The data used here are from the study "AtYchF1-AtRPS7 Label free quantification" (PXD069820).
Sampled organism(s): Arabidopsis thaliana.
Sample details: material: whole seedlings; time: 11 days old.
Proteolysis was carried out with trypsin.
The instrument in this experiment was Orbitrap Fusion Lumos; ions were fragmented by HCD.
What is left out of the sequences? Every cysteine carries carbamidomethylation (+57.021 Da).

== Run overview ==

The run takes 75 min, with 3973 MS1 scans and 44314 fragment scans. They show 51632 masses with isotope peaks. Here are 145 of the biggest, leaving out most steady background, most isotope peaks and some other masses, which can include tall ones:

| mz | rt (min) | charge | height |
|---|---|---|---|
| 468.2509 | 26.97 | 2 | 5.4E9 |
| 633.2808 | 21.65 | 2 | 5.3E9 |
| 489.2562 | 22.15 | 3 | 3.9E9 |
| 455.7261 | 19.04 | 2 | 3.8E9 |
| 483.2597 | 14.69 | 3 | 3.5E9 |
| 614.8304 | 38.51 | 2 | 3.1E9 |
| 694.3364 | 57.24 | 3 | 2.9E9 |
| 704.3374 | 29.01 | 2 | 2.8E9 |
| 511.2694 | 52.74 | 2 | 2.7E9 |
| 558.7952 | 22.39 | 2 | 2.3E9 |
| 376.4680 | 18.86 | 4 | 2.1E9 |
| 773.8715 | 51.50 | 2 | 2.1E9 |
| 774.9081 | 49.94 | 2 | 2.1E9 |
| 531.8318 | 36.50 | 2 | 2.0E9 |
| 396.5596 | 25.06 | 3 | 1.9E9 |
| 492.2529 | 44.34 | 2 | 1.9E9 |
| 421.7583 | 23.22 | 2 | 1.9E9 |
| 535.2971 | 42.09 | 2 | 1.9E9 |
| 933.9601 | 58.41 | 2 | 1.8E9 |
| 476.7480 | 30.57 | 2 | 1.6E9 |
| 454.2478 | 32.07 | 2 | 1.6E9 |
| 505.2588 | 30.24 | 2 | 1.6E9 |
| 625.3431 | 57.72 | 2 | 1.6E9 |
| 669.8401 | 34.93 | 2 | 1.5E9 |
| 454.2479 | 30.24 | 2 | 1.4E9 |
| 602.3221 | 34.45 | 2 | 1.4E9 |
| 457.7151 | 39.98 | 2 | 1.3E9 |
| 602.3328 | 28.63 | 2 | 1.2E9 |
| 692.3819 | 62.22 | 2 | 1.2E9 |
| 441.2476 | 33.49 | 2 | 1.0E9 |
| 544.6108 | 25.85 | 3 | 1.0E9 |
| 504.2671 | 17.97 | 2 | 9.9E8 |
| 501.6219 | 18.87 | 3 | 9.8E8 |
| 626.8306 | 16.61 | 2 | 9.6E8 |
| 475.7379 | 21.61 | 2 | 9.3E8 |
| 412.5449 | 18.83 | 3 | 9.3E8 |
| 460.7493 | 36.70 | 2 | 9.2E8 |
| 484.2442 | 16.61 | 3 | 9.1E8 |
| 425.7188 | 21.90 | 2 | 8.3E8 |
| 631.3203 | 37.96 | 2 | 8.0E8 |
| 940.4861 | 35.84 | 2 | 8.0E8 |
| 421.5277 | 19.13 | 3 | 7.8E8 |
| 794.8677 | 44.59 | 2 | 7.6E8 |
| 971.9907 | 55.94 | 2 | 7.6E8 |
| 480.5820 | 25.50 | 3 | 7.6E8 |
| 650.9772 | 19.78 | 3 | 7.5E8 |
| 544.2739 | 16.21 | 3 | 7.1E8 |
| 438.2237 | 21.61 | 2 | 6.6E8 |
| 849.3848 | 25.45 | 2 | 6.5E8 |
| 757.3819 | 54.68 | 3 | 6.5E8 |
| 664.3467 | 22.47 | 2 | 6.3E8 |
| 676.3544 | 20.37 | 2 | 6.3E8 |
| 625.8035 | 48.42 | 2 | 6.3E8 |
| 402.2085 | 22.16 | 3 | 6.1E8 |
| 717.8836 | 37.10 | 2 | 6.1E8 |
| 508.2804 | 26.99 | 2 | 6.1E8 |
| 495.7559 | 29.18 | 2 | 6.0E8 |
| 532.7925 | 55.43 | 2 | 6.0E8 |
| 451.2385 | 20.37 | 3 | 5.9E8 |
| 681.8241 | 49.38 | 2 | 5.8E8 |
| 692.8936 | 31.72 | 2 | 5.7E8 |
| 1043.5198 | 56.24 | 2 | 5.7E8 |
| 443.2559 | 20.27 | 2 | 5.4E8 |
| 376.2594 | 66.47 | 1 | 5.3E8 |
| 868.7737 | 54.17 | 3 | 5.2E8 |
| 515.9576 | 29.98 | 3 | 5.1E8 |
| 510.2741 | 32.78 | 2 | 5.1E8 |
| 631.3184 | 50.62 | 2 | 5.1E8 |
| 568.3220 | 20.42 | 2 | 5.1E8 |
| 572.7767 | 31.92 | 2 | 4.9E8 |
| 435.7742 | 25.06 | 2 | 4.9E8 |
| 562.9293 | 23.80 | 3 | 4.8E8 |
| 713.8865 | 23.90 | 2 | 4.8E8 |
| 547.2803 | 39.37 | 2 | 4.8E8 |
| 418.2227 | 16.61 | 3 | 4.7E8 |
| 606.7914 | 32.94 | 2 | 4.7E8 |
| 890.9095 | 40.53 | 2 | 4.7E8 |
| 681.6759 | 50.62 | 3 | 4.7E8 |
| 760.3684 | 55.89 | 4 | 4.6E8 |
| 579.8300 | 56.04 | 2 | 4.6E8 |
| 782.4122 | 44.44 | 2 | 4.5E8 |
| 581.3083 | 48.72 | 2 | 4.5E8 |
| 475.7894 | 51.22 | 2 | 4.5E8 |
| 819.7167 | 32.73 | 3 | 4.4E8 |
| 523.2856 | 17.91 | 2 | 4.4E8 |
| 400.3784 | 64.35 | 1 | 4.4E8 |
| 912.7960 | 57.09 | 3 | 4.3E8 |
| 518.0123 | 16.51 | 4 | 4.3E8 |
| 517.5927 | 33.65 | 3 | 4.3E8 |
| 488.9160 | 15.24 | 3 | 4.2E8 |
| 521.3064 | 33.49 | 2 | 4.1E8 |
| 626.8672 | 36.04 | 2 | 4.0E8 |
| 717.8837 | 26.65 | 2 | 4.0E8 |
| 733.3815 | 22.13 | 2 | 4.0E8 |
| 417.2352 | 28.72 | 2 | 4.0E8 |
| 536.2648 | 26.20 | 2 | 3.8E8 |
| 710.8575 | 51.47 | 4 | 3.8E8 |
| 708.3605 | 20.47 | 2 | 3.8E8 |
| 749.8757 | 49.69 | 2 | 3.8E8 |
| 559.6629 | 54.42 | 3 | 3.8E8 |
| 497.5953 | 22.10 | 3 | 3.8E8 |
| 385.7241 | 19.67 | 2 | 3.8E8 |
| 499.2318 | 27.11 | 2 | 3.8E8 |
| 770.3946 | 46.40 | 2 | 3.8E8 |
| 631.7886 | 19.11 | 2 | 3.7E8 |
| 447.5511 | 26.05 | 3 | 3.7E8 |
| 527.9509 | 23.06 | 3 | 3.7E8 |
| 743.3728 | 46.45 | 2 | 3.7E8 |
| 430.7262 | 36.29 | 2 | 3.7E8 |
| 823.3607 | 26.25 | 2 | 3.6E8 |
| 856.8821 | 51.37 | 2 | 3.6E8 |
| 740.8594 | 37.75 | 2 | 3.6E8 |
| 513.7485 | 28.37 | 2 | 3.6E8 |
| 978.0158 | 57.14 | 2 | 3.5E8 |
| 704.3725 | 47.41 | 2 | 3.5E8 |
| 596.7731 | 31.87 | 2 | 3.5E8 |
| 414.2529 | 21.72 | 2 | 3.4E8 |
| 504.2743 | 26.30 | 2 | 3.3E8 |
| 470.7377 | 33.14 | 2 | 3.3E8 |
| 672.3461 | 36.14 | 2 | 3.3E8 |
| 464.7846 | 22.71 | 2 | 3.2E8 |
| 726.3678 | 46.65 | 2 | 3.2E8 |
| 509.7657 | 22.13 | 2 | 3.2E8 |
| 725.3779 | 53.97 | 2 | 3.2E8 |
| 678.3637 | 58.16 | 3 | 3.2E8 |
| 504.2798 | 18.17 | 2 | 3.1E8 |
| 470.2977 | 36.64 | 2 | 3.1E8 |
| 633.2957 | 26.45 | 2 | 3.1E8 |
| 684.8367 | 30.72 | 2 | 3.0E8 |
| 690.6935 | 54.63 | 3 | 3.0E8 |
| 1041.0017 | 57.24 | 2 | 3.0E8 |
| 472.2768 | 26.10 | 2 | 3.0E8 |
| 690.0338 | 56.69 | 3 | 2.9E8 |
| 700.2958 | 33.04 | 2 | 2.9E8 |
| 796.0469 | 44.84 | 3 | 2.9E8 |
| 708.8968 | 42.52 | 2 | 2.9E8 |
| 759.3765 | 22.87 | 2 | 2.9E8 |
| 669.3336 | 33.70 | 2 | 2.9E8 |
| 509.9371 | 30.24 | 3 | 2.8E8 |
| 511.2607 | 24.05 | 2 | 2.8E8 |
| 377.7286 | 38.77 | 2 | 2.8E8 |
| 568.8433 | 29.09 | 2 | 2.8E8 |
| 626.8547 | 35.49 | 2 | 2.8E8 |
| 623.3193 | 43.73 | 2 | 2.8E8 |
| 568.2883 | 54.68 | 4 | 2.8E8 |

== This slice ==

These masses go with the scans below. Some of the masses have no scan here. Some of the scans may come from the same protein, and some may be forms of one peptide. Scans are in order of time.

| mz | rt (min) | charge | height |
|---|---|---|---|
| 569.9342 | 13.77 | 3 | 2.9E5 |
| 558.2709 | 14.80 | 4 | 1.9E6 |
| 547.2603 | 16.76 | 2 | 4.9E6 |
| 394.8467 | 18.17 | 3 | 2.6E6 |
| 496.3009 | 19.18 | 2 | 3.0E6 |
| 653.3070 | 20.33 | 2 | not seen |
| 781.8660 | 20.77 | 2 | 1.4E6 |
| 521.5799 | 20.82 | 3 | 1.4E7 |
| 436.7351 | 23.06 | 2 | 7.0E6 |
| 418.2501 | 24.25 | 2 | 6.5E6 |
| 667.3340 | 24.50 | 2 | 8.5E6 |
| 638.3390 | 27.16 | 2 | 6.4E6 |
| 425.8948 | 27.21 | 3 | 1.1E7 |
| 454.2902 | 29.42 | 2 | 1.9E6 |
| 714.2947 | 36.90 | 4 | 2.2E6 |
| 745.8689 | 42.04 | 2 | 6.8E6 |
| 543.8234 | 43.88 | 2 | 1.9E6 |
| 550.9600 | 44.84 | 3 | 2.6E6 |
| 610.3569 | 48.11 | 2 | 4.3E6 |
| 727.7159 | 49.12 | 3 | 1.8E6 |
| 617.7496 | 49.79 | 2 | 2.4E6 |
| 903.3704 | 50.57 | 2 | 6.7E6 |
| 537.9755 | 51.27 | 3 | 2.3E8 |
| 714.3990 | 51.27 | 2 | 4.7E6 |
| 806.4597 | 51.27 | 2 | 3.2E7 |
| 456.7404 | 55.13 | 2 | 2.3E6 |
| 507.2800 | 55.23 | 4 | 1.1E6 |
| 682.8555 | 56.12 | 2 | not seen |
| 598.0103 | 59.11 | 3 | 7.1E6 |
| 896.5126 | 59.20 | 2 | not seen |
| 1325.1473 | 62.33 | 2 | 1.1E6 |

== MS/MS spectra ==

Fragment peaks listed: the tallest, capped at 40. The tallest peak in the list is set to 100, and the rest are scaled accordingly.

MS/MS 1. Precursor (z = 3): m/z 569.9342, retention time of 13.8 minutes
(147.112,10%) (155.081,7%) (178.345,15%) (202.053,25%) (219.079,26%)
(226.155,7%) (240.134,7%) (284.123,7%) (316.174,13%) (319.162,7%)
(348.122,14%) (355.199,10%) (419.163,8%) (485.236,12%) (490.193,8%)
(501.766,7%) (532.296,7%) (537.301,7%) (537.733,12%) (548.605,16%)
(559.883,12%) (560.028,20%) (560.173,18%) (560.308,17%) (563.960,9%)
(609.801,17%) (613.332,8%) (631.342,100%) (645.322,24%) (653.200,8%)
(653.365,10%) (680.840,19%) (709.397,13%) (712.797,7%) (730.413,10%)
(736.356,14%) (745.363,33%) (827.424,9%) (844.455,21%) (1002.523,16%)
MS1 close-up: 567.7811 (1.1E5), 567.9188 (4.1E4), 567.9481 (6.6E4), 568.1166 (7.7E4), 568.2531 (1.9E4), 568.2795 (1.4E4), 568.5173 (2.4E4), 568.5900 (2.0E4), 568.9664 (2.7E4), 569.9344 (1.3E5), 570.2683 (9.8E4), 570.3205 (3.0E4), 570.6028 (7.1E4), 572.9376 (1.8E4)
Peptide call: AM[Oxidation]EAASESANVPSKGDK [99%]
Protein: Ras-related protein RABA1c (RABA1C, Q9FK68)
Peak annotations:
- 147.112: y1
- 155.081: b2-CH4SO
- 219.079: b2
- 284.123: b3-CH4SO
- 316.174: y6++
- 319.162: y3
- 348.122: b3
- 419.163: b4
- 485.236: internal PSKGD
- 490.193: b5
- 501.766: y10++
- 548.605: precursor-CH4SO+++
- 609.801: y12++
- 613.332: y6-H2O
- 631.342: y6
- 645.322: y13++
- 680.840: y14++
- 730.413: y7
- 736.356: y15-H2O++
- 745.363: y15++
- 827.424: y8-NH3
- 844.455: y8
- 1002.523: y10

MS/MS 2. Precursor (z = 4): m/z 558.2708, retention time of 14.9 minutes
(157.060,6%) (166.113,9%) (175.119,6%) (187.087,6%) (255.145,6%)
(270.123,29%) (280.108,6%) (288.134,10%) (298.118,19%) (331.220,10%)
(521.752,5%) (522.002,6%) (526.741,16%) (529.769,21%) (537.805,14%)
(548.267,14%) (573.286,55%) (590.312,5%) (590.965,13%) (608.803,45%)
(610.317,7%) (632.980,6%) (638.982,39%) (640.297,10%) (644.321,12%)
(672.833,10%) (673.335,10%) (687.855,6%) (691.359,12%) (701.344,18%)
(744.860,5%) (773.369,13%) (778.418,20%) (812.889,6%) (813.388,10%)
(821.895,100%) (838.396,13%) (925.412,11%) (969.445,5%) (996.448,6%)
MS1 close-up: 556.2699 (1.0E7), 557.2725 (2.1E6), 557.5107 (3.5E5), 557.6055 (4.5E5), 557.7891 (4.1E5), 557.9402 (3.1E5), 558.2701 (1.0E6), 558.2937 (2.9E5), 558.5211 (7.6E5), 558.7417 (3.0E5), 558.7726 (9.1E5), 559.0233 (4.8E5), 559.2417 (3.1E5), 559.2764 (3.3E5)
Peptide call: EWGSKPGSGGAASGQNEAIDRR [99%]
Protein: hypothetical protein (AT9943_LOCUS8299, A0A7G2EEZ1)
Peak annotations:
- 166.113: y2++
- 175.119: y1
- 288.134: a2
- 298.118: b2-H2O
- 331.220: y2
- 529.769: y9++
- 548.267: y17+++
- 573.286: y10++
- 590.965: y18+++
- 608.803: y11++
- 638.982: y20+++
- 644.321: y12++
- 672.833: y13++
- 673.335: y13++ M+1
- 701.344: y14++
- 744.860: y15++
- 773.369: y16++
- 812.889: y17-H2O++
- 813.388: y17-NH3++
- 821.895: y17++
- 925.412: b10-H2O
- 996.448: b11-H2O

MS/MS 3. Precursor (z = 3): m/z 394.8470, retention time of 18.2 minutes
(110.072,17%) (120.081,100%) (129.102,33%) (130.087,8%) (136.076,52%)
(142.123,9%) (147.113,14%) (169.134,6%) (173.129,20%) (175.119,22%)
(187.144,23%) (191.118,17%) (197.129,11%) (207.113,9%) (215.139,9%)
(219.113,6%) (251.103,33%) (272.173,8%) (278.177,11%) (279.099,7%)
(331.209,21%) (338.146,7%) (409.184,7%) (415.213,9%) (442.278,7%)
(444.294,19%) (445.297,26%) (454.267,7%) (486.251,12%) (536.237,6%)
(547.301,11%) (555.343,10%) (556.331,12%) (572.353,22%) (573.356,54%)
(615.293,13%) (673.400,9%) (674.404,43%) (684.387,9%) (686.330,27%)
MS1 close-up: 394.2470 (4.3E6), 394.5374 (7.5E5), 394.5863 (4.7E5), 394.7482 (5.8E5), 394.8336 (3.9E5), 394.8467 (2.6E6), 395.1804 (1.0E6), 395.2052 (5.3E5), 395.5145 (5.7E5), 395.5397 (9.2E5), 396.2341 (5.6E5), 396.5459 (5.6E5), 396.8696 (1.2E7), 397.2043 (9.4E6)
Peptide call: FADYAEAHMK [95%]
Protein: L-ascorbate peroxidase 1, cytosolic (APX1, Q05431)
Peak annotations:
- 110.072: immonium H
- 120.081: immonium F
- 129.102: y1-H2O
- 130.087: y1-NH3
- 136.076: immonium Y
- 147.113: y1
- 191.118: a2
- 219.113: b2
- 338.146: internal EAH
- 409.184: internal AEAH
- 415.213: y3
- 486.251: y4
- 615.293: y5
- 686.330: y6

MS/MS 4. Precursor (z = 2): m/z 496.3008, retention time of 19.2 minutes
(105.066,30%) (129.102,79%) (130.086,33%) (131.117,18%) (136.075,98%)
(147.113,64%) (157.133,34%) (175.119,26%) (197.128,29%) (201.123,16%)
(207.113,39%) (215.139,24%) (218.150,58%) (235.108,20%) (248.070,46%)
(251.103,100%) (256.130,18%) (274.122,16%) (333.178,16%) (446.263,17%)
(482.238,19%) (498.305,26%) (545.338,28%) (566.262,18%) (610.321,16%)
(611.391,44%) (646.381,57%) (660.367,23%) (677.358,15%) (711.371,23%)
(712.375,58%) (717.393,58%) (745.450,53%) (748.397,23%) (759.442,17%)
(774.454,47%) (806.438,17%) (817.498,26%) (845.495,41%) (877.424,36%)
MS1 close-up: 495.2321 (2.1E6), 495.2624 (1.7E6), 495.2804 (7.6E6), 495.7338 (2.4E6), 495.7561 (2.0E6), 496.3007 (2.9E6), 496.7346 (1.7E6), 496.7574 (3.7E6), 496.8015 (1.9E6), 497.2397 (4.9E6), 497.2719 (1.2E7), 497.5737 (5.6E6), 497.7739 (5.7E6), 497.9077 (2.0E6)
Peptide call: RLVELYAK [95%]
Protein: L-ascorbate peroxidase 3 (APX3, Q42564)
Peak annotations:
- 129.102: y1-H2O
- 130.086: y1-NH3
- 136.075: immonium Y
- 147.113: y1
- 201.123: y2-NH3
- 218.150: y2
- 498.305: b4
- 611.391: b5
- 774.454: b6
- 817.498: y7-H2O
- 845.495: b7

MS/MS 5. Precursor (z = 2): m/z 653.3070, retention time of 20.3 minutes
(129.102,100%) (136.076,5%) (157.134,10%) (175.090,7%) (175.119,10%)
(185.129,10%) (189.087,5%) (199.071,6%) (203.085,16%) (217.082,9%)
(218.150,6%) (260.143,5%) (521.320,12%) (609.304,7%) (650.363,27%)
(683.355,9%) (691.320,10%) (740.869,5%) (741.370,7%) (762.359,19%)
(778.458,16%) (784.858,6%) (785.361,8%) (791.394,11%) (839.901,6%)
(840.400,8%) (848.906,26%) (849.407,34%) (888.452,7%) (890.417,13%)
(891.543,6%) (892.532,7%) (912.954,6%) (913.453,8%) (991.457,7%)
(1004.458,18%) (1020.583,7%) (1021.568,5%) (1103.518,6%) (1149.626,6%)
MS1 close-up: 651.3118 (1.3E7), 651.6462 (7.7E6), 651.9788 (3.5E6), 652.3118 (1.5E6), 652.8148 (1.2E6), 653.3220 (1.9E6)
Peptide call: MAVNQACNELR [99%]
Protein: Ubiquitin-like modifier-activating enzyme 5 (At1g05350, O23034)
Peak annotations:
- 175.090: a2
- 175.119: y1
- 203.085: b2
- 691.320: y5
- 762.359: y6
- 890.417: y7
- 1004.458: y8
- 1103.518: y9

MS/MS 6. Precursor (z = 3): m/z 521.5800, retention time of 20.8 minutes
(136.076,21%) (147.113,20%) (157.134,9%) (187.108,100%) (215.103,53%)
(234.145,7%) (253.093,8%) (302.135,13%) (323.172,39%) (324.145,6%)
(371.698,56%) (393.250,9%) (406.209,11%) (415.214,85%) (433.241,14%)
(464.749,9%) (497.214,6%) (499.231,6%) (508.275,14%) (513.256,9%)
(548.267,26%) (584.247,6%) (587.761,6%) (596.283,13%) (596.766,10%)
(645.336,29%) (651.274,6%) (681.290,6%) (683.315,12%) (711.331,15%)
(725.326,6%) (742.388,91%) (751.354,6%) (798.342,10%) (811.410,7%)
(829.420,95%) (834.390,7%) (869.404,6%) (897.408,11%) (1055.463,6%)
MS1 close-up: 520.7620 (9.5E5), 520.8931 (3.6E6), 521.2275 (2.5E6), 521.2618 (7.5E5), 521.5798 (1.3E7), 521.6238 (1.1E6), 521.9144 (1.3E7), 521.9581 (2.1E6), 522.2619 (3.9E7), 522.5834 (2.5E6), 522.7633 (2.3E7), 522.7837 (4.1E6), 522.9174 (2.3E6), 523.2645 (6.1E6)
Peptide call: LAWHDAGTYDAQSK [99%]
Protein: L-ascorbate peroxidase 3 (APX3, Q42564)
Peak annotations:
- 136.076: immonium Y
- 147.113: y1
- 157.134: a2
- 234.145: y2
- 433.241: y4
- 499.231: b9-H2O++
- 548.267: y5
- 587.761: y11-H2O++
- 596.766: y11++
- 681.290: y12-NH3++
- 711.331: y6
- 725.326: y13++
- 751.354: b7
- 834.390: b8-H2O
- 869.404: y8
- 1055.463: y10
Probably mixed in: DVSPHDFVK, charge 2, m/z 522.26; its peaks: b2 215.103, b3 302.135, y3 393.250, y4 508.275, y5 645.336, b6 651.274, y6 742.388, b7 798.342, y7 829.420, b8 897.408

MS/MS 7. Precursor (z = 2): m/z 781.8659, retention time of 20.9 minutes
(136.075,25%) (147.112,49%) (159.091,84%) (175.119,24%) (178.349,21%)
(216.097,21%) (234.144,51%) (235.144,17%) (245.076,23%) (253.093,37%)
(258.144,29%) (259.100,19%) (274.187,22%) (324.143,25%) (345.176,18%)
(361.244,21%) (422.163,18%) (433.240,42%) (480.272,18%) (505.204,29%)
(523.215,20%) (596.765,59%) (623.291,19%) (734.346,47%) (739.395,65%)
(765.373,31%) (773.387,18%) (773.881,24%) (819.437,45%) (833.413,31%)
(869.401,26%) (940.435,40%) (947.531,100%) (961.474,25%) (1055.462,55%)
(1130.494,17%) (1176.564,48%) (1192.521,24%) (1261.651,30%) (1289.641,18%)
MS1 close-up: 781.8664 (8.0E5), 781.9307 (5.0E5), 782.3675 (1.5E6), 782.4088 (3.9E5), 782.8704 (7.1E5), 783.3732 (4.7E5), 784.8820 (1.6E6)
Same neutral mass as scan 6, in a different charge state and at about the same time. Recurring here: that scan's y1, y2, y4, y8, y10 and y11++.
Peptide call: LAWHDAGTYDAQSK [99%]
Protein: L-ascorbate peroxidase 3 (APX3, Q42564)
Peak annotations:
- 136.075: immonium Y
- 147.112: y1
- 159.091: immonium W
- 234.144: y2
- 345.176: y3-NH3
- 433.240: y4
- 596.765: y11++
- 623.291: b5
- 869.401: y8
- 940.435: y9
- 1055.462: y10
- 1130.494: b10
- 1192.521: y11

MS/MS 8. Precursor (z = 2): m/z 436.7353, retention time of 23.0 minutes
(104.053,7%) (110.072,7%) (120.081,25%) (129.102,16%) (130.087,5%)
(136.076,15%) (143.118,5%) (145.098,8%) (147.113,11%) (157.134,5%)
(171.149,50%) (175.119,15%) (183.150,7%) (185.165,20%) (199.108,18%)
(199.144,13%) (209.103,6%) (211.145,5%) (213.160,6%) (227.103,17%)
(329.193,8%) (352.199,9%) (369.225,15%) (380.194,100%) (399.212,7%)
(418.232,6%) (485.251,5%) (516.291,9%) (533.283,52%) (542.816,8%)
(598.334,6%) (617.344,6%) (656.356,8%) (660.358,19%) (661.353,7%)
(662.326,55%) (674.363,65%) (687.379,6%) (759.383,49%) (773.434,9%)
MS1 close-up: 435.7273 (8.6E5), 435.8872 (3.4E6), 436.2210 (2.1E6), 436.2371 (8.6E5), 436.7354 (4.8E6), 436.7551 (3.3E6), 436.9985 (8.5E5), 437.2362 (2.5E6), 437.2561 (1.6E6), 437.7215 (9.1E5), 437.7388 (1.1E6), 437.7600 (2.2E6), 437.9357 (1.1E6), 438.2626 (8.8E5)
Peptide call: IPEGFGPR [99%]
Protein: Leucine-rich repeat (LRR) family protein (At3g20820, Q9LT39)
Peak annotations:
- 120.081: immonium F
- 175.119: y1
- 183.150: a2
- 199.108: internal PE-CO
- 211.145: b2
- 227.103: internal PE
- 329.193: y3
- 380.194: y7++
- 533.283: y5
- 662.326: y6
- 759.383: y7

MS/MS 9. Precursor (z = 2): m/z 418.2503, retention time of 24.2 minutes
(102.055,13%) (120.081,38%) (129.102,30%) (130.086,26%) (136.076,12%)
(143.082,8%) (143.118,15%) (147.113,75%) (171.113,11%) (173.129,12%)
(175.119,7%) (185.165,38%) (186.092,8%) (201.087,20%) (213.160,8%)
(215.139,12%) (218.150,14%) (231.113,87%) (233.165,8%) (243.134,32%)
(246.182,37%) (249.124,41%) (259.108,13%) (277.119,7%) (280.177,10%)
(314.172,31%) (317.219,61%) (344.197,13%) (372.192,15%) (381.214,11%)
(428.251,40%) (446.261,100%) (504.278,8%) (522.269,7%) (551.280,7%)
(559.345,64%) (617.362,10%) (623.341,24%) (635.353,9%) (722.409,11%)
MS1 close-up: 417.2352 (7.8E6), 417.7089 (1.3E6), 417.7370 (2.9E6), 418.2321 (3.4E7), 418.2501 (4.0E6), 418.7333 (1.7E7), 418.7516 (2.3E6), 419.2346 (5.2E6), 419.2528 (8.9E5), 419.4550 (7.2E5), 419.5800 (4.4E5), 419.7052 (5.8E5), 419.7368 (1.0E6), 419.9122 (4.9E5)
Peptide call: LVELYAK [95%]
Protein: L-ascorbate peroxidase 3 (APX3, Q42564)
Peak annotations:
- 102.055: immonium E
- 129.102: y1-H2O
- 130.086: y1-NH3
- 136.076: immonium Y
- 147.113: y1
- 185.165: a2
- 213.160: b2
- 218.150: y2
- 381.214: y3
- 623.341: y5
- 722.409: y6

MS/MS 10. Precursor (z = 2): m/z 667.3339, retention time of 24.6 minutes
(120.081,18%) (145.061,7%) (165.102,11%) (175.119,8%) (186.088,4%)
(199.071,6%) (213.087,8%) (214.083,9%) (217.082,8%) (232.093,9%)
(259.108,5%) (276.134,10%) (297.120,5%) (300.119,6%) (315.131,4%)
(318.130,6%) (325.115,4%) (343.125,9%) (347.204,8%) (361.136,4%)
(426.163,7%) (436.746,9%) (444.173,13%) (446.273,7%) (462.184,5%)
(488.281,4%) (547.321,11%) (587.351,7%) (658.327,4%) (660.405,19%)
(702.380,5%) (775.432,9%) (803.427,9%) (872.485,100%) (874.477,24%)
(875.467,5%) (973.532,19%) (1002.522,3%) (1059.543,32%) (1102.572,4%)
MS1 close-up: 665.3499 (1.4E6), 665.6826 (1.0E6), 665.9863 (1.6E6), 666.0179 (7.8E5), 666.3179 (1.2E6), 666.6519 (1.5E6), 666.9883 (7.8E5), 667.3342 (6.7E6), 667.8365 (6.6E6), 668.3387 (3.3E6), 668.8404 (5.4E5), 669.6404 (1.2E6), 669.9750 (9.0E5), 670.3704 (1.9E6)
Peptide call: SGSETPDLTVATR [99%]
Protein: Allene oxide synthase, chloroplastic (CYP74A, Q96242)
Peak annotations:
- 145.061: b2
- 175.119: y1
- 199.071: internal SE-H2O
- 213.087: internal PD
- 214.083: b3-H2O
- 217.082: internal SE
- 232.093: b3
- 300.119: internal SET-H2O
- 318.130: internal SET
- 343.125: b4-H2O
- 347.204: y3
- 361.136: b4
- 436.746: y8++
- 444.173: b5-H2O
- 446.273: y4
- 462.184: b5
- 547.321: y5
- 658.327: precursor-H2O++
- 660.405: y6
- 775.432: y7
- 872.485: y8
- 973.532: y9
- 1102.572: y10

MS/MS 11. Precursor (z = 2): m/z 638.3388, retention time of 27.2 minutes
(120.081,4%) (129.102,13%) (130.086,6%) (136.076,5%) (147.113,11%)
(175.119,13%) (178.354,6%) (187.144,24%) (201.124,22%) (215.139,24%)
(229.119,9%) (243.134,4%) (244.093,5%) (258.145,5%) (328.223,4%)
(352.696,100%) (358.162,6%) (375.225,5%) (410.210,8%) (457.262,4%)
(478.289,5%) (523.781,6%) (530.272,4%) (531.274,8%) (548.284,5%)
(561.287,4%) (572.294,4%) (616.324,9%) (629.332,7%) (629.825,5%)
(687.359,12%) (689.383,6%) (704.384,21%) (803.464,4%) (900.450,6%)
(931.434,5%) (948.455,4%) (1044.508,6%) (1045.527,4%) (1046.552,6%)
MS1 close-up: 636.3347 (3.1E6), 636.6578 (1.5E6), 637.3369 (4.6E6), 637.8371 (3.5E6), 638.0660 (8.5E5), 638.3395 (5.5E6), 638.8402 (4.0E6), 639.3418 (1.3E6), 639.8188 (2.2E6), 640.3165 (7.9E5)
Peptide call: TLLEDPEFRR [99%]
Protein: L-ascorbate peroxidase 3 (APX3, Q42564)
Peak annotations:
- 120.081: immonium F
- 175.119: y1
- 187.144: a2
- 215.139: b2
- 243.134: internal LE
- 328.223: b3
- 352.696: y5++
- 358.162: internal LED
- 410.210: y6++
- 457.262: b4
- 478.289: y3
- 530.272: internal PEFR
- 531.274: y8++
- 572.294: b5
- 629.332: precursor-H2O++
- 629.825: precursor-NH3++
- 687.359: y5-NH3
- 704.384: y5
- 931.434: y7-NH3
- 948.455: y7
- 1044.508: y8-NH3

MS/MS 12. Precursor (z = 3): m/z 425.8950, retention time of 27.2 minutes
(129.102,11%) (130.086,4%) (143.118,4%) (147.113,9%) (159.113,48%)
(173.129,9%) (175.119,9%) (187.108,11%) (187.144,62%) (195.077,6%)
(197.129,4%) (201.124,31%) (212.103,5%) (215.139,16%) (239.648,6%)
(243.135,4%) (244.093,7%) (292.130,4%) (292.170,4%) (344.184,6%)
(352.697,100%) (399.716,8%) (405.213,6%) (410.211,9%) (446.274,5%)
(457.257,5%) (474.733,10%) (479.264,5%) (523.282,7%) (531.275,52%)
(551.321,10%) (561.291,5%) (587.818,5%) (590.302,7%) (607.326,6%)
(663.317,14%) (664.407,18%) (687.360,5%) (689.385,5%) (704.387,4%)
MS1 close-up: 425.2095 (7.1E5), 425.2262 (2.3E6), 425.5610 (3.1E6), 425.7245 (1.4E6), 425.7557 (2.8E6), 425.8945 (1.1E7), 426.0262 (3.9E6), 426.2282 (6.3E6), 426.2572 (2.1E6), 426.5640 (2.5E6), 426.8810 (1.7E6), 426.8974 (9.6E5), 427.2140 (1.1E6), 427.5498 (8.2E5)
The same neutral mass as scan 11, at another charge and at about the same time. The peaks in common include scan 11's b2, y1, y5, y5++, y6++ and y8++.
Peptide call: TLLEDPEFRR [99%]
Protein: L-ascorbate peroxidase 3 (APX3, Q42564)
Peak annotations:
- 175.119: y1
- 187.144: a2
- 197.129: b2-H2O
- 215.139: b2
- 239.648: y3++
- 243.135: internal LE
- 344.184: y5-NH3++
- 352.697: y5++
- 410.211: y6++
- 474.733: y7++
- 531.275: y8++
- 587.818: y9++
- 590.302: y4-NH3
- 687.360: y5-NH3
- 704.387: y5

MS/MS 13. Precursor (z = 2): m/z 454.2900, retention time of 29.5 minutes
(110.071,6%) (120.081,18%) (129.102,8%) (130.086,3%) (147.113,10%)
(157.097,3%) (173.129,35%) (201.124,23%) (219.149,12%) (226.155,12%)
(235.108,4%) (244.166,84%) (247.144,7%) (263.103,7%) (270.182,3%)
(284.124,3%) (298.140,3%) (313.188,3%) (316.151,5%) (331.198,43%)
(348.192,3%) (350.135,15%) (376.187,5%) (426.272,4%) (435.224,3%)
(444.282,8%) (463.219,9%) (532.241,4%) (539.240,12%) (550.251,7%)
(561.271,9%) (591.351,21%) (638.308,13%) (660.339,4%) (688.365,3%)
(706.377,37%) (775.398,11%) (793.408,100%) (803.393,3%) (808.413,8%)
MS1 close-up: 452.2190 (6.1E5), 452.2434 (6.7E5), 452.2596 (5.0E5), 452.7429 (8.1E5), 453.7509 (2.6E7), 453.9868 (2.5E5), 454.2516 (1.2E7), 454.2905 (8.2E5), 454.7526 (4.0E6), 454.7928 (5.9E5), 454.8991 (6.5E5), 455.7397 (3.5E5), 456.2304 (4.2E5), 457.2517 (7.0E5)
Peptide call: FSLSLVLK picked at isotope +1 [20%] / GLIHIGLGK [10%] / something else [70%]
The evidence is split between these peptides.
Peak annotations for the leading candidate:
- 120.081: immonium F
- 129.102: y1-H2O
- 130.086: y1-NH3
- 147.113: y1
- 235.108: b2
- 348.192: b3
- 435.224: b4

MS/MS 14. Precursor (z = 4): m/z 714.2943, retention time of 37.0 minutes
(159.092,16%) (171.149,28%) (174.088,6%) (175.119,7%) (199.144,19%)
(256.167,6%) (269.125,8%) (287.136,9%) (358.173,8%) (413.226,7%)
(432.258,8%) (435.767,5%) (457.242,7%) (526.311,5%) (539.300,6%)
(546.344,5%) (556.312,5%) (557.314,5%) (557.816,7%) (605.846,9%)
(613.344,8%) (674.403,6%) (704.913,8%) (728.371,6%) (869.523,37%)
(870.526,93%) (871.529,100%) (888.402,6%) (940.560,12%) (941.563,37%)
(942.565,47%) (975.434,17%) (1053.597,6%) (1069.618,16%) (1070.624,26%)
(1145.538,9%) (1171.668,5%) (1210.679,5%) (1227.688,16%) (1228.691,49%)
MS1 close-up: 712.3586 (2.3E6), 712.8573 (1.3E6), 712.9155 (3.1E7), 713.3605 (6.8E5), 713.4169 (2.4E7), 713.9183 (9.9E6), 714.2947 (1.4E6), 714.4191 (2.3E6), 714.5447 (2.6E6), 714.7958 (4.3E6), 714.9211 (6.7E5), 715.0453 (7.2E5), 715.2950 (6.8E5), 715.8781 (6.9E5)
Peptide call: NSWTGQDCCHNWYGISCDSLTHR [90%]
Protein: Leucine-rich repeat (LRR) family protein (At3g20820, Q9LT39)
Peak annotations:
- 159.092: immonium W
- 174.088: a2
- 175.119: y1
- 413.226: y3
- 526.311: y4
- 613.344: y5
- 728.371: y6
- 888.402: y7
- 975.434: y8
- 1145.538: y10

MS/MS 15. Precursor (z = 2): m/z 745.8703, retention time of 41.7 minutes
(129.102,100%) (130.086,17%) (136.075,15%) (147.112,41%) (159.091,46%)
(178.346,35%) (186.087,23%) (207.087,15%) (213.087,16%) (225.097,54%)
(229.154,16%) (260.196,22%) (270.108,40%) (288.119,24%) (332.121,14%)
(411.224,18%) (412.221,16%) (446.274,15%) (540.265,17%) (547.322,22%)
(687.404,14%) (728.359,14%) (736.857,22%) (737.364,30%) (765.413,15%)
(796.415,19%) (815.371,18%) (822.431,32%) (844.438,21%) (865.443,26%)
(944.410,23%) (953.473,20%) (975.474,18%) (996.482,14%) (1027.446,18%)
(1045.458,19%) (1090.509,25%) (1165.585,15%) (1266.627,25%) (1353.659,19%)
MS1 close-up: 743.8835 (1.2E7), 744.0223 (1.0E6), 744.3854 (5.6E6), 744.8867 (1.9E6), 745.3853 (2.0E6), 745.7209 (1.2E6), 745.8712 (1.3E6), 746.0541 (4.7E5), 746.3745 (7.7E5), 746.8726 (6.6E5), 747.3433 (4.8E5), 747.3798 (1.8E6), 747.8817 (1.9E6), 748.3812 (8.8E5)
Peptide call: HSTFENVETWLK [99%]
Protein: Ras-related protein RABA1c (RABA1C, Q9FK68)
Peak annotations:
- 129.102: y1-H2O
- 130.086: y1-NH3
- 147.112: y1
- 159.091: immonium W
- 207.087: b2-H2O
- 225.097: b2
- 260.196: y2
- 446.274: y3
- 547.322: y4
- 736.857: precursor-H2O++
- 737.364: precursor-H2O++ M+1
- 815.371: b7
- 944.410: b8
- 1027.446: b9-H2O
- 1045.458: b9
- 1165.585: y9
- 1266.627: y10
- 1353.659: y11

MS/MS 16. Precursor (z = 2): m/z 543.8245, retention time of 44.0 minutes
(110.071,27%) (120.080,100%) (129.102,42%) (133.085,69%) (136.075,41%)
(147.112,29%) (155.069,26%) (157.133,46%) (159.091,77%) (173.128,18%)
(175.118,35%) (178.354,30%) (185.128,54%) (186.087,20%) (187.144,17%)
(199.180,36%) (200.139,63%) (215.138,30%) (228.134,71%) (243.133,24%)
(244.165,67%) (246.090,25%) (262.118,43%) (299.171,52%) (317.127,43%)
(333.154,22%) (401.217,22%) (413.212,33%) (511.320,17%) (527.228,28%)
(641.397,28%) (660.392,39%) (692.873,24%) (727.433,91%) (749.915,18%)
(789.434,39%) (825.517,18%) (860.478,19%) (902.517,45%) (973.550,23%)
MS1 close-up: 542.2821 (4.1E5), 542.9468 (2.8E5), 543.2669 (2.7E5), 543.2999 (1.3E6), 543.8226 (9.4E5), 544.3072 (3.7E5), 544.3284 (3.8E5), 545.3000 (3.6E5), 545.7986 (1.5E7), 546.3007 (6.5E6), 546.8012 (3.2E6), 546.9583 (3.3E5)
Peptide call: LALETIDLAK [99%]
Protein: hypothetical protein (AT9943_LOCUS8299, A0A7G2EEZ1)
Peak annotations:
- 129.102: y1-H2O
- 147.112: y1
- 157.133: a2
- 185.128: b2
- 200.139: y2-H2O
- 660.392: y6
- 789.434: y7
- 902.517: y8
- 973.550: y9

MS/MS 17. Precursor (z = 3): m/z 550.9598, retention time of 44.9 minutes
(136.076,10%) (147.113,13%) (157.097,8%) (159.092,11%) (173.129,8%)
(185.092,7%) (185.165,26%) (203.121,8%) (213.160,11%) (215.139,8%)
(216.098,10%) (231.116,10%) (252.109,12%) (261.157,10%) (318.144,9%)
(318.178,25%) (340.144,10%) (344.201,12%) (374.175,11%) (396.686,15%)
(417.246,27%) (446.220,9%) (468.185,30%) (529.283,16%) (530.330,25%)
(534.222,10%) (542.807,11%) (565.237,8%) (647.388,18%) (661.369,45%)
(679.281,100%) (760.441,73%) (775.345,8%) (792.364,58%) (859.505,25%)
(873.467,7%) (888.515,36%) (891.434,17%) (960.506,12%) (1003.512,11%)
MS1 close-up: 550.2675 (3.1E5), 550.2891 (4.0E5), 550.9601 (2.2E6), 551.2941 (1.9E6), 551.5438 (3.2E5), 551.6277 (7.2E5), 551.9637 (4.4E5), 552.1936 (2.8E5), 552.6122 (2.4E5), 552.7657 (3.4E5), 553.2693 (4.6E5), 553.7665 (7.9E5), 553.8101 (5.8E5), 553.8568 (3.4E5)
Peptide call: NHTDPNIVVMLVGNK [99%]
Protein: Ras-related protein RABA1c (RABA1C, Q9FK68) (or a close relative)
Peak annotations:
- 147.113: y1
- 157.097: internal VG
- 185.165: internal IV-CO
- 203.121: internal VM-CO
- 213.160: internal IV
- 231.116: internal VM
- 252.109: b2
- 261.157: y2
- 318.178: y3
- 340.144: b6++
- 344.201: internal VML
- 396.686: b7++
- 417.246: y4
- 446.220: b8++
- 468.185: b4
- 530.330: y5
- 565.237: b5
- 661.369: y6
- 679.281: b6
- 760.441: y7
- 775.345: b7-NH3
- 792.364: b7
- 859.505: y8
- 891.434: b8

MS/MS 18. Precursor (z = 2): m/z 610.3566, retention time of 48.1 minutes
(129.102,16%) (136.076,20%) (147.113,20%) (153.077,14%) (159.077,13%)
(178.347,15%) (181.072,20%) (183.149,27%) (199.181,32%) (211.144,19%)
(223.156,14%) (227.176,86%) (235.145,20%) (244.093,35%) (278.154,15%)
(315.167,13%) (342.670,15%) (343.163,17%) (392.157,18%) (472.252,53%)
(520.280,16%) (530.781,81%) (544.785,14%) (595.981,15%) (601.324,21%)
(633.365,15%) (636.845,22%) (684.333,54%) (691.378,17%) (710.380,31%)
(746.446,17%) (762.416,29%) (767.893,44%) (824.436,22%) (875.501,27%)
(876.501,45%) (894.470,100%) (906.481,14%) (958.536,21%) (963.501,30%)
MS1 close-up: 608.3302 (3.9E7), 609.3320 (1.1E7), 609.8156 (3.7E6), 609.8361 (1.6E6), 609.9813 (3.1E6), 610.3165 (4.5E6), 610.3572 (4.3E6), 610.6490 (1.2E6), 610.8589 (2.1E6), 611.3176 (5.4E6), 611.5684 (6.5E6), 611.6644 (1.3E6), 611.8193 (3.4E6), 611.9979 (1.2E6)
Peptide call: ILVPLPDPEAR [90%]
Protein: At2g34560 (CCP1, O64691)
Peak annotations:
- 199.181: a2
- 227.176: b2
- 342.670: y6++
- 472.252: y4
- 684.333: y6
- 894.470: y8
Probably mixed in: TGPGCLIELMK, charge 2, m/z 609.82; its peaks: y1 147.113, b2 159.077, y2 278.154, y4 520.280, y5 633.365, y6 746.446, y7 906.481, y8 963.501

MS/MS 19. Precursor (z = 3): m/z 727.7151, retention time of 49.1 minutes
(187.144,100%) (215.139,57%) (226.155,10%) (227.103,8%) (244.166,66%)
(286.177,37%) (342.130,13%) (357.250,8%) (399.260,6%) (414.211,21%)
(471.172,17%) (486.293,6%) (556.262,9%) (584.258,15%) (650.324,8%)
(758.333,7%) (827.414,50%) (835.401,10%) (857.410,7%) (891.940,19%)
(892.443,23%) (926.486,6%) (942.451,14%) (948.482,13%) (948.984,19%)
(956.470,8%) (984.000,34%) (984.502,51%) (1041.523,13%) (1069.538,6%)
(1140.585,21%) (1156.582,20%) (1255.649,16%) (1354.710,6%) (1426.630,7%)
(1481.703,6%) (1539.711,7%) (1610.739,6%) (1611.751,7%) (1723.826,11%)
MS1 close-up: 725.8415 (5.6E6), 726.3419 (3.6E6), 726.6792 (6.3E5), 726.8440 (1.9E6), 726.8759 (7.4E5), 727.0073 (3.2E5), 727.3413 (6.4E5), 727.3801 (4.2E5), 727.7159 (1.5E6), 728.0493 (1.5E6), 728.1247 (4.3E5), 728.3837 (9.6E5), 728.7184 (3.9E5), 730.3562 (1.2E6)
Peptide call: TLAILEDREDVVPEDELPK [99%]
Protein: At2g34560 (CCP1, O64691)
Peak annotations:
- 187.144: a2
- 215.139: b2
- 226.155: y2-H2O
- 227.103: internal PE
- 244.166: y2
- 286.177: b3
- 342.130: internal PED
- 357.250: y3
- 399.260: b4
- 414.211: y7++
- 471.172: internal PEDE
- 486.293: y4
- 584.258: internal PEDEL
- 827.414: y7
- 835.401: y14++
- 891.940: y15++
- 892.443: y15++ M+1
- 926.486: y8
- 948.482: y16++
- 948.984: y16++ M+1
- 984.000: y17++
- 984.502: y17++ M+1
- 1140.585: y10
- 1156.582: b10
- 1255.649: b11
- 1354.710: b12

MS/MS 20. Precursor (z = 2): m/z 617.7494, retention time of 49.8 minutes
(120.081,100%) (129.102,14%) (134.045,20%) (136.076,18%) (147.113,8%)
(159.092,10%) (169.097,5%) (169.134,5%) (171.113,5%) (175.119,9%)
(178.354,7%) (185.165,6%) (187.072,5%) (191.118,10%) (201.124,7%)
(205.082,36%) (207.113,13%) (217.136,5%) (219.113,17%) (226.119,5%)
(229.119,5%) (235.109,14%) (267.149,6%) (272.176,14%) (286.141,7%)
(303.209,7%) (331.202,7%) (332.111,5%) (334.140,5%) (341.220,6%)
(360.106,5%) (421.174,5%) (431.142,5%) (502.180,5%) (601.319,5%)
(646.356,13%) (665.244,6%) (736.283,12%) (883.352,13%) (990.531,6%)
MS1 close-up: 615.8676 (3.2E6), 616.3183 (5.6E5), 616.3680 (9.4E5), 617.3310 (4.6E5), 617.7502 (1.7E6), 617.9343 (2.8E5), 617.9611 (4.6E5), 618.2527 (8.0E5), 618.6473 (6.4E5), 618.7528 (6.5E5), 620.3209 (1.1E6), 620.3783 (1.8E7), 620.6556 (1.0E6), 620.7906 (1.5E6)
Peptide call: YAADEDAFFAD [99%]
Protein: L-ascorbate peroxidase 1, cytosolic (APX1, Q05431)
Peak annotations:
- 120.081: immonium F
- 134.045: y1
- 136.076: immonium Y
- 187.072: y2-H2O
- 191.118: internal AF-CO
- 205.082: y2
- 207.113: a2
- 219.113: internal AF
- 235.109: b2
- 334.140: y3-H2O
- 360.106: internal DED
- 421.174: b4
- 431.142: internal ADED
- 665.244: b6
- 736.283: b7
- 883.352: b8

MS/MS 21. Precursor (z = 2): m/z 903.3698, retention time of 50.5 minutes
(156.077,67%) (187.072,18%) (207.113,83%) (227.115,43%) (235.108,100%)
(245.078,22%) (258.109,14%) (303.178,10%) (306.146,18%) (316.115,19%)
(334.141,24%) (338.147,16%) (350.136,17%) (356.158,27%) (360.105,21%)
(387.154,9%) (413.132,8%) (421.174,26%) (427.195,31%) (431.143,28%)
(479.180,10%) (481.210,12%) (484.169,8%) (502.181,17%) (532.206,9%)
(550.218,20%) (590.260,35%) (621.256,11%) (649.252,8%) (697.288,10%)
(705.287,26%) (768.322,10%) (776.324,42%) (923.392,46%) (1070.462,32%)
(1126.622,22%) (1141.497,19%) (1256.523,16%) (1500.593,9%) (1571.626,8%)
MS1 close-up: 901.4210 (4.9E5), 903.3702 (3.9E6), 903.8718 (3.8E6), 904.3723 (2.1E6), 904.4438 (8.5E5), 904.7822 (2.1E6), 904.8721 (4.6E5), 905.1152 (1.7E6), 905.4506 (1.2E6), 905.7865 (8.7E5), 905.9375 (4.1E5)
Relative to scan 20, the neutral mass is about 571.24 Da heavier. Shared peaks include scan 20's b2 and b4. Moved by the same mass: scan 20's y1 to 705.287 (y6 here), y2 to 776.324 (y7 here).
Peptide call: YAADEDAFFADYAEAH [99%]
Protein: L-ascorbate peroxidase 1, cytosolic (APX1, Q05431)
Peak annotations:
- 156.077: y1
- 187.072: internal AD
- 207.113: a2
- 227.115: y2
- 235.108: b2
- 245.078: internal DE
- 258.109: internal AAD
- 306.146: b3
- 316.115: internal ADE
- 334.141: internal DAF
- 338.147: y3-H2O
- 350.136: internal ADY
- 356.158: y3
- 360.105: internal DED
- 387.154: internal AADE
- 421.174: b4
- 427.195: y4
- 431.143: internal ADED
- 479.180: internal DYAE
- 481.210: internal DAFF
- 532.206: b5-H2O
- 550.218: b5
- 590.260: y5
- 705.287: y6
- 776.324: y7
- 923.392: y8
- 1070.462: y9
- 1141.497: y10
- 1256.523: y11
- 1500.593: y13
- 1571.626: y14

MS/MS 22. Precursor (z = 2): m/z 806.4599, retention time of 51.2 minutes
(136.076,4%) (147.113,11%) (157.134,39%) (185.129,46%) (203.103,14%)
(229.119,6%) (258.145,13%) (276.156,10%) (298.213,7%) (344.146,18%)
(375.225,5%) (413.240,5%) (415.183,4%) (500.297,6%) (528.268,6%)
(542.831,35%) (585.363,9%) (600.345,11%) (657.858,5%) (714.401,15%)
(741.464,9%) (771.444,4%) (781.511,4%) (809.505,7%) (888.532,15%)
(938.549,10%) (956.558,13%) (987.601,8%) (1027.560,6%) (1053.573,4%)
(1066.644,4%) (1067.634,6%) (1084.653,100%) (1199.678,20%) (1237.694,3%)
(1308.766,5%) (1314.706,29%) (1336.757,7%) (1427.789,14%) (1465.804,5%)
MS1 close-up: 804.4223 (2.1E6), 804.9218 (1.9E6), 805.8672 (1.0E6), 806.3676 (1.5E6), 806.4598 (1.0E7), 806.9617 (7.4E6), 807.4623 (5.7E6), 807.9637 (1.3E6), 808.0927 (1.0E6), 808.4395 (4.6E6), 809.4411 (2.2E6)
Peptide call: ALLDDPVFRPLVEK [99%]
Protein: L-ascorbate peroxidase 1, cytosolic (APX1, Q05431)
Peak annotations:
- 147.113: y1
- 157.134: a2
- 185.129: b2
- 229.119: internal LD
- 258.145: y2-H2O
- 276.156: y2
- 298.213: b3
- 344.146: internal LDD
- 375.225: y3
- 413.240: b4
- 500.297: internal PVFR
- 528.268: b5
- 542.831: y9++
- 585.363: y5
- 600.345: y10++
- 657.858: y11++
- 714.401: y12++
- 741.464: y6
- 888.532: y7
- 987.601: y8
- 1027.560: b9
- 1066.644: y9-H2O
- 1067.634: y9-NH3
- 1084.653: y9
- 1199.678: y10
- 1237.694: b11
- 1308.766: a12
- 1314.706: y11
- 1336.757: b12
- 1427.789: y12
- 1465.804: b13

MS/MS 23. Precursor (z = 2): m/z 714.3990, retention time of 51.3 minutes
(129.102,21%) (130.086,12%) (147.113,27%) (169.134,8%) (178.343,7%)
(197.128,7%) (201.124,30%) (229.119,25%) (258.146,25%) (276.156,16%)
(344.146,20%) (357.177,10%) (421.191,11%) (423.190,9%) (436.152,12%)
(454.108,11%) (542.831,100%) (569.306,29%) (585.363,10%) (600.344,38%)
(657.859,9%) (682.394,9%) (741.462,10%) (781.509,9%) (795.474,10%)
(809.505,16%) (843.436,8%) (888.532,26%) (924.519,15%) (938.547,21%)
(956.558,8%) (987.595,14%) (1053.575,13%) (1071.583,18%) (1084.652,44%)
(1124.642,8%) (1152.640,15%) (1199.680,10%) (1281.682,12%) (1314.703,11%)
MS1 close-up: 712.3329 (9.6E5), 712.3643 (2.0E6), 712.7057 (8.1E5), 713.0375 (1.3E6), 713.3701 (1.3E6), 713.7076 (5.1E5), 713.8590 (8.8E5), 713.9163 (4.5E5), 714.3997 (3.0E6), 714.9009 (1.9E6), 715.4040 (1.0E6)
Relative to scan 22, this peptide measures about 184.12 Da lighter. The two peak together, so the shorter may have broken off the longer in the ion source. Recurring here: that scan's y7, y8, y9, y9++, y10, y10++, y11 and y11++. Shifted by that mass: that scan's b4 to 229.119 (b2 here), b5 to 344.146 (b3 here), b9 to 843.436 (b7 here), b11 to 1053.575 (b9 here), b12 to 1152.640 (b10 here).
Peptide call: LDDPVFRPLVEK [99%]
Protein: L-ascorbate peroxidase 1, cytosolic (APX1, Q05431)
Peak annotations:
- 129.102: y1-H2O
- 130.086: y1-NH3
- 147.113: y1
- 169.134: internal PV-CO
- 197.128: internal PV
- 201.124: a2
- 229.119: b2
- 258.146: y2-H2O
- 276.156: y2
- 344.146: b3
- 423.190: b4-H2O
- 542.831: y9++
- 585.363: y5
- 600.344: y10++
- 657.859: y11++
- 741.462: y6
- 843.436: b7
- 888.532: y7
- 987.595: y8
- 1053.575: b9
- 1084.652: y9
- 1124.642: a10
- 1152.640: b10
- 1199.680: y10
- 1281.682: b11
- 1314.703: y11

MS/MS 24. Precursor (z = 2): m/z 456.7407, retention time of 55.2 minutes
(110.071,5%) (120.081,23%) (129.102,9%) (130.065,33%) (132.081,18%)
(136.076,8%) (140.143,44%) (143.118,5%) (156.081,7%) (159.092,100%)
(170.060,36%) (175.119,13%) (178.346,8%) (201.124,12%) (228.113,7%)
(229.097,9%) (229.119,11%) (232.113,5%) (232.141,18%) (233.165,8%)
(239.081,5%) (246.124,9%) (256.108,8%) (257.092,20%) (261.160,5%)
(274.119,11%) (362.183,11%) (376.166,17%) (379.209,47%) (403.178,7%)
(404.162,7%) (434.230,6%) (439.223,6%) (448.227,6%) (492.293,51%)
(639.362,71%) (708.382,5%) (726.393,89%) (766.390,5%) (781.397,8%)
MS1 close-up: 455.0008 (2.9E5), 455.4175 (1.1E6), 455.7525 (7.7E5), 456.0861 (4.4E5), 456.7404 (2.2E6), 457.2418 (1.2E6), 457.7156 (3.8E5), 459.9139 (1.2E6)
Peptide call: WSFLFGR [99%]
Protein: At2g34560 (CCP1, O64691)
Peak annotations:
- 120.081: immonium F
- 159.092: immonium W
- 175.119: y1
- 232.141: y2
- 233.165: internal FL-CO
- 246.124: a2
- 256.108: b2-H2O
- 261.160: internal FL
- 274.119: b2
- 362.183: y3-NH3
- 379.209: y3
- 403.178: b3-H2O
- 448.227: precursor-NH3++
- 492.293: y4
- 639.362: y5
- 708.382: y6-H2O
- 726.393: y6

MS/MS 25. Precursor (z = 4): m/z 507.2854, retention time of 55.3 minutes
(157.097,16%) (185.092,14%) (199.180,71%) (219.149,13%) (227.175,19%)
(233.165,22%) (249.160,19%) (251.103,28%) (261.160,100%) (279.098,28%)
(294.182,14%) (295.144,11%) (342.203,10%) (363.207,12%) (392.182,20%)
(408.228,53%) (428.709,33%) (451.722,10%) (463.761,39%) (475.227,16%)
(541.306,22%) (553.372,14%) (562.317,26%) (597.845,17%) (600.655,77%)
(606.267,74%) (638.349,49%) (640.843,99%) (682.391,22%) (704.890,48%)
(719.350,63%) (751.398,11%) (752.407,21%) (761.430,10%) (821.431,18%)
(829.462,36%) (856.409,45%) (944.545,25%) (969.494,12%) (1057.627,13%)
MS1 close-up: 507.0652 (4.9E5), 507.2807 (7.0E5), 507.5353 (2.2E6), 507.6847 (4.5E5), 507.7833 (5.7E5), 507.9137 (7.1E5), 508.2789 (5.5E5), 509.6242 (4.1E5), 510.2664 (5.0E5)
Peptide call: LLDYIKPTLIHIMENGR [99%]
Protein: ABC transporter I family member 6, chloroplastic (ABCI6, Q9CAF5)
Peak annotations:
- 199.180: a2
- 227.175: b2
- 251.103: internal DY-CO
- 279.098: internal DY
- 342.203: b3
- 392.182: internal LDY
- 428.709: y7++
- 475.227: y4
- 562.317: y14+++
- 600.655: y15+++
- 606.267: y5
- 638.349: y16+++
- 640.843: y11++
- 704.890: y12++
- 719.350: y6
- 761.430: y13++
- 856.409: y7
- 944.545: b8
- 969.494: y8
- 1057.627: b9

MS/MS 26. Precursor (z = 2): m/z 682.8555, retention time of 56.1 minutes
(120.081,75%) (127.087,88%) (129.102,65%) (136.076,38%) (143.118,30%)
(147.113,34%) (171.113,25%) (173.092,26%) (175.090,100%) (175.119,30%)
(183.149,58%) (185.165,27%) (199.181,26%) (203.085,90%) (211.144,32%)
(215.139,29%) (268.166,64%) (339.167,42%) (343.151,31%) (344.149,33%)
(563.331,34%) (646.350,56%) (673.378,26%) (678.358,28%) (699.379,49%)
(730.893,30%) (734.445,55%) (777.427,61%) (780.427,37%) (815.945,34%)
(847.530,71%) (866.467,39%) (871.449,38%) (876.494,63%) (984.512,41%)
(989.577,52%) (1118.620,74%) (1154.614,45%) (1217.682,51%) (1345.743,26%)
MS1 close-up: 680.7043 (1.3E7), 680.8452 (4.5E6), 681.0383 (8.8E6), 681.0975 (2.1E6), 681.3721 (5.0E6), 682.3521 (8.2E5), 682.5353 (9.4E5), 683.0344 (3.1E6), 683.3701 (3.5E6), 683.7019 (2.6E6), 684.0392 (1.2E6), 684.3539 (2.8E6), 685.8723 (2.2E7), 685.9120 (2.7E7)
Peptide call: [Acetyl]-ANSASLLYDQLK [55%] / MDGAVQTVYPRK [10%] / something else [35%]
The evidence is split between these peptides.
Protein: 2-dehydro-3-deoxyphosphooctonate aldolase 2 (KDSA2, Q6NQL4), if the peptide is right
Peak annotations for the leading candidate:
- 129.102: y1-H2O
- 136.076: immonium Y
- 147.113: y1
- 699.379: b7

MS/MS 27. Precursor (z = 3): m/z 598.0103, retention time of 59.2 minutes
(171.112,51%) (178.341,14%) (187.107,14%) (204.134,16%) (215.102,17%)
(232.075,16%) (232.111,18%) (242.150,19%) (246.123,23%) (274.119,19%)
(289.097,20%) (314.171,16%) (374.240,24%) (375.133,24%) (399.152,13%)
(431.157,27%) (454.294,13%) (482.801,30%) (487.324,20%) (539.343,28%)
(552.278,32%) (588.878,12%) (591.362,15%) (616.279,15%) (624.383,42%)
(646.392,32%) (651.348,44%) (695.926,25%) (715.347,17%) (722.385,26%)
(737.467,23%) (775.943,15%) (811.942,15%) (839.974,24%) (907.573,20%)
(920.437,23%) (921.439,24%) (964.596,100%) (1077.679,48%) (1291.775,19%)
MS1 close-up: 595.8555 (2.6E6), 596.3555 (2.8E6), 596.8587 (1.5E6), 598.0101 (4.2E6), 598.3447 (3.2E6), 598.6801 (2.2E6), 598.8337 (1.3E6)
Peptide call: LGACVDVLGGLIHIGLGK [99%]
Protein: Cell wall-plasma membrane linker protein (CWLP, A0A1I9LSA3)
Peak annotations:
- 171.112: b2
- 187.107: y2-NH3
- 204.134: y2
- 215.102: internal VD
- 232.075: internal AC
- 242.150: b3
- 289.097: internal GAC
- 314.171: internal VDV
- 374.240: y4
- 375.133: internal CVD
- 454.294: y9++
- 482.801: y10++
- 487.324: y5
- 539.343: y11++
- 588.878: y12++
- 616.279: b6
- 624.383: y6
- 646.392: y13++
- 695.926: y14++
- 715.347: b7
- 737.467: y7
- 775.943: y15++
- 839.974: y17++
- 907.573: y9
- 964.596: y10
- 1077.679: y11
- 1291.775: y13

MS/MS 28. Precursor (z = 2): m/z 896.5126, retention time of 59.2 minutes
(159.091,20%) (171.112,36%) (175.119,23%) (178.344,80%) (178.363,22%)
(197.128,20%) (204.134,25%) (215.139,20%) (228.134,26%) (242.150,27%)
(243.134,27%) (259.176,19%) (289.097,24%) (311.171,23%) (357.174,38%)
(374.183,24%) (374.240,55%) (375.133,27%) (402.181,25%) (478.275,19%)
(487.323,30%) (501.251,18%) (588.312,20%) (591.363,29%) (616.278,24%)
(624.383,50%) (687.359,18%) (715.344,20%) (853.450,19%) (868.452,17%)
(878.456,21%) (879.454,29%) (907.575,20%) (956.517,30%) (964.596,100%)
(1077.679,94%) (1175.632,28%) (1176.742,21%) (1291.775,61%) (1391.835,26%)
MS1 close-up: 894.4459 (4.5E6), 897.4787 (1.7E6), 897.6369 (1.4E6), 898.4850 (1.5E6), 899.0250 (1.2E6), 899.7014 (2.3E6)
The same neutral mass as scan 27, in a different charge state and at about the same time. The peaks in common include scan 27's y2, y4, y5, y6, y9, y10, y11 and y13.
Peptide call: LGACVDVLGGLIHIGLGK [99%]
Protein: Cell wall-plasma membrane linker protein (CWLP, A0A1I9LSA3)
Peak annotations:
- 171.112: b2
- 204.134: y2
- 228.134: internal LGG
- 242.150: b3
- 289.097: internal GAC
- 374.183: a4
- 374.240: y4
- 375.133: internal CVD
- 402.181: b4
- 487.323: y5
- 501.251: b5
- 616.278: b6
- 624.383: y6
- 715.344: b7
- 907.575: y9
- 964.596: y10
- 1077.679: y11
- 1176.742: y12
- 1291.775: y13

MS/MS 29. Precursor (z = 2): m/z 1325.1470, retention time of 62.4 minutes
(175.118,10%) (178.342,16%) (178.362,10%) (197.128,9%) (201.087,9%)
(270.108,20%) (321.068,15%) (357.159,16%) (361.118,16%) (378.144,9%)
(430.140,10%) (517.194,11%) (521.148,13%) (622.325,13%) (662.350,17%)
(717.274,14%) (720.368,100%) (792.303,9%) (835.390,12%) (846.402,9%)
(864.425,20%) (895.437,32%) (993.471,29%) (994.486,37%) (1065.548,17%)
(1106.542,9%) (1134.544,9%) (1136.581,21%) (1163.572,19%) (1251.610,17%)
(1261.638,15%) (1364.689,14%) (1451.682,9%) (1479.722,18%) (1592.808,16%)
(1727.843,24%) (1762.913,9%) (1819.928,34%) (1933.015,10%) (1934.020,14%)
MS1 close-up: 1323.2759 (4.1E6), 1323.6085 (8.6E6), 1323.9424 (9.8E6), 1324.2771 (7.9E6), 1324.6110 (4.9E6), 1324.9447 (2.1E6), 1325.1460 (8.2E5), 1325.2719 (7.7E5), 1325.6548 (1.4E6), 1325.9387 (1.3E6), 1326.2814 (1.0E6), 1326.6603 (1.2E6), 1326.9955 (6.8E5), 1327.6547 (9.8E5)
Peptide call: AECCPVLGGLLDLDAAVCLCTTIK [99%]
Protein: Cell wall-plasma membrane linker protein (CWLP, A0A1I9LSA3)
Peak annotations:
- 201.087: b2
- 357.159: internal CPV
- 361.118: b3
- 517.194: internal CCPV
- 521.148: b4
- 622.325: y5
- 717.274: b6
- 895.437: y7
- 1065.548: y9
- 1136.581: y10
- 1251.610: y11
- 1364.689: y12
- 1479.722: y13
- 1592.808: y14
- 1762.913: y16
- 1819.928: y17
- 1933.015: y18
- 1934.020: y18 M+1

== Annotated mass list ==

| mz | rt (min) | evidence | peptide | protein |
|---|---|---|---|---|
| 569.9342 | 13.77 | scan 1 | AM[Oxidation]EAASESANVPSKGDK | RABA1C |
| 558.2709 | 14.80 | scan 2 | EWGSKPGSGGAASGQNEAIDRR | hypothetical protein (A0A7G2EEZ1) |
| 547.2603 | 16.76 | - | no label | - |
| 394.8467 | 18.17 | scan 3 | FADYAEAHMK | APX1 |
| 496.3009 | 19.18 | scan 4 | RLVELYAK | APX3 |
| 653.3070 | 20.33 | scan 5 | MAVNQACNELR | At1g05350 |
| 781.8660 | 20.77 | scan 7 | LAWHDAGTYDAQSK | APX3 |
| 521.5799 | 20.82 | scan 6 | LAWHDAGTYDAQSK | APX3 |
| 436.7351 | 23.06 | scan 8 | IPEGFGPR | Leucine-rich repeat (LRR) family protein (Q9LT39) |
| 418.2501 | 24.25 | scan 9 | LVELYAK | APX3 |
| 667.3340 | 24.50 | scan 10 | SGSETPDLTVATR | CYP74A |
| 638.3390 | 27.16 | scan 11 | TLLEDPEFRR | APX3 |
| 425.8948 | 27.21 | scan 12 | TLLEDPEFRR | APX3 |
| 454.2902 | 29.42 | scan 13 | FSLSLVLK picked at isotope +1 (only a guess) | - |
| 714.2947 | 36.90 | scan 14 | NSWTGQDCCHNWYGISCDSLTHR | Leucine-rich repeat (LRR) family protein (Q9LT39) |
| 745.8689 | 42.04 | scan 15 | HSTFENVETWLK | RABA1C |
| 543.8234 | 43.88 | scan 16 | LALETIDLAK | hypothetical protein (A0A7G2EEZ1) |
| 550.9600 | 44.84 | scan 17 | NHTDPNIVVMLVGNK | RABA1C (or a close relative) |
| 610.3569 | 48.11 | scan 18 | ILVPLPDPEAR | CCP1 |
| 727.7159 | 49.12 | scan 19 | TLAILEDREDVVPEDELPK | CCP1 |
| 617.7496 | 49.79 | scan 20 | YAADEDAFFAD | APX1 |
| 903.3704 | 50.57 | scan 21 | YAADEDAFFADYAEAH | APX1 |
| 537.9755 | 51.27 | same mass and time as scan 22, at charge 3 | ALLDDPVFRPLVEK | APX1 |
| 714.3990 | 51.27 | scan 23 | LDDPVFRPLVEK | APX1 |
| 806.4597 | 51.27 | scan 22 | ALLDDPVFRPLVEK | APX1 |
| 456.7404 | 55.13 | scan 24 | WSFLFGR | CCP1 |
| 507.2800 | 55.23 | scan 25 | LLDYIKPTLIHIMENGR | ABCI6 |
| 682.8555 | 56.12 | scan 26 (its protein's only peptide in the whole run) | [Acetyl]-ANSASLLYDQLK (uncertain) | KDSA2, if the peptide is right (rests on one peptide) |
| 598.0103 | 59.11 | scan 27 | LGACVDVLGGLIHIGLGK | CWLP |
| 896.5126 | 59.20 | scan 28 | LGACVDVLGGLIHIGLGK | CWLP |
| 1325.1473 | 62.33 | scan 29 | AECCPVLGGLLDLDAAVCLCTTIK | CWLP |

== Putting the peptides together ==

- Scans 1, 15 and 17: 3 peptides of Ras-related protein RABA1c (RABA1C, Q9FK68). These scans cover residues 98-109, 113-127 and 182-198 of its 216 residues. 1 of the peptides could also come from a close relative.
- Scans 2 and 16: 2 peptides of hypothetical protein (AT9943_LOCUS8299, A0A7G2EEZ1). These scans cover residues 4-25 and 31-40 of its 283 residues.
- Scans 3, 20, 21, 22 and 23: 5 peptides of L-ascorbate peroxidase 1, cytosolic (APX1, Q05431). These scans cover residues 210-241 of its 250 residues.
- Scans 4, 6, 7, 9, 11 and 12: 4 peptides of L-ascorbate peroxidase 3 (APX3, Q42564). These scans cover residues 37-50 and 207-223 of its 287 residues.
- Scans 8 and 14: 2 peptides of Leucine-rich repeat (LRR) family protein (At3g20820, Q9LT39). These scans cover residues 44-66 and 286-293 of its 365 residues.
- Scans 18, 19 and 24: 3 peptides of At2g34560 (CCP1, O64691). These scans cover residues 11-17, 267-277 and 326-344 of its 384 residues.
- Scans 27, 28 and 29: 2 peptides of Cell wall-plasma membrane linker protein (CWLP, A0A1I9LSA3). These scans cover residues 274-291 and 296-319 of its 351 residues.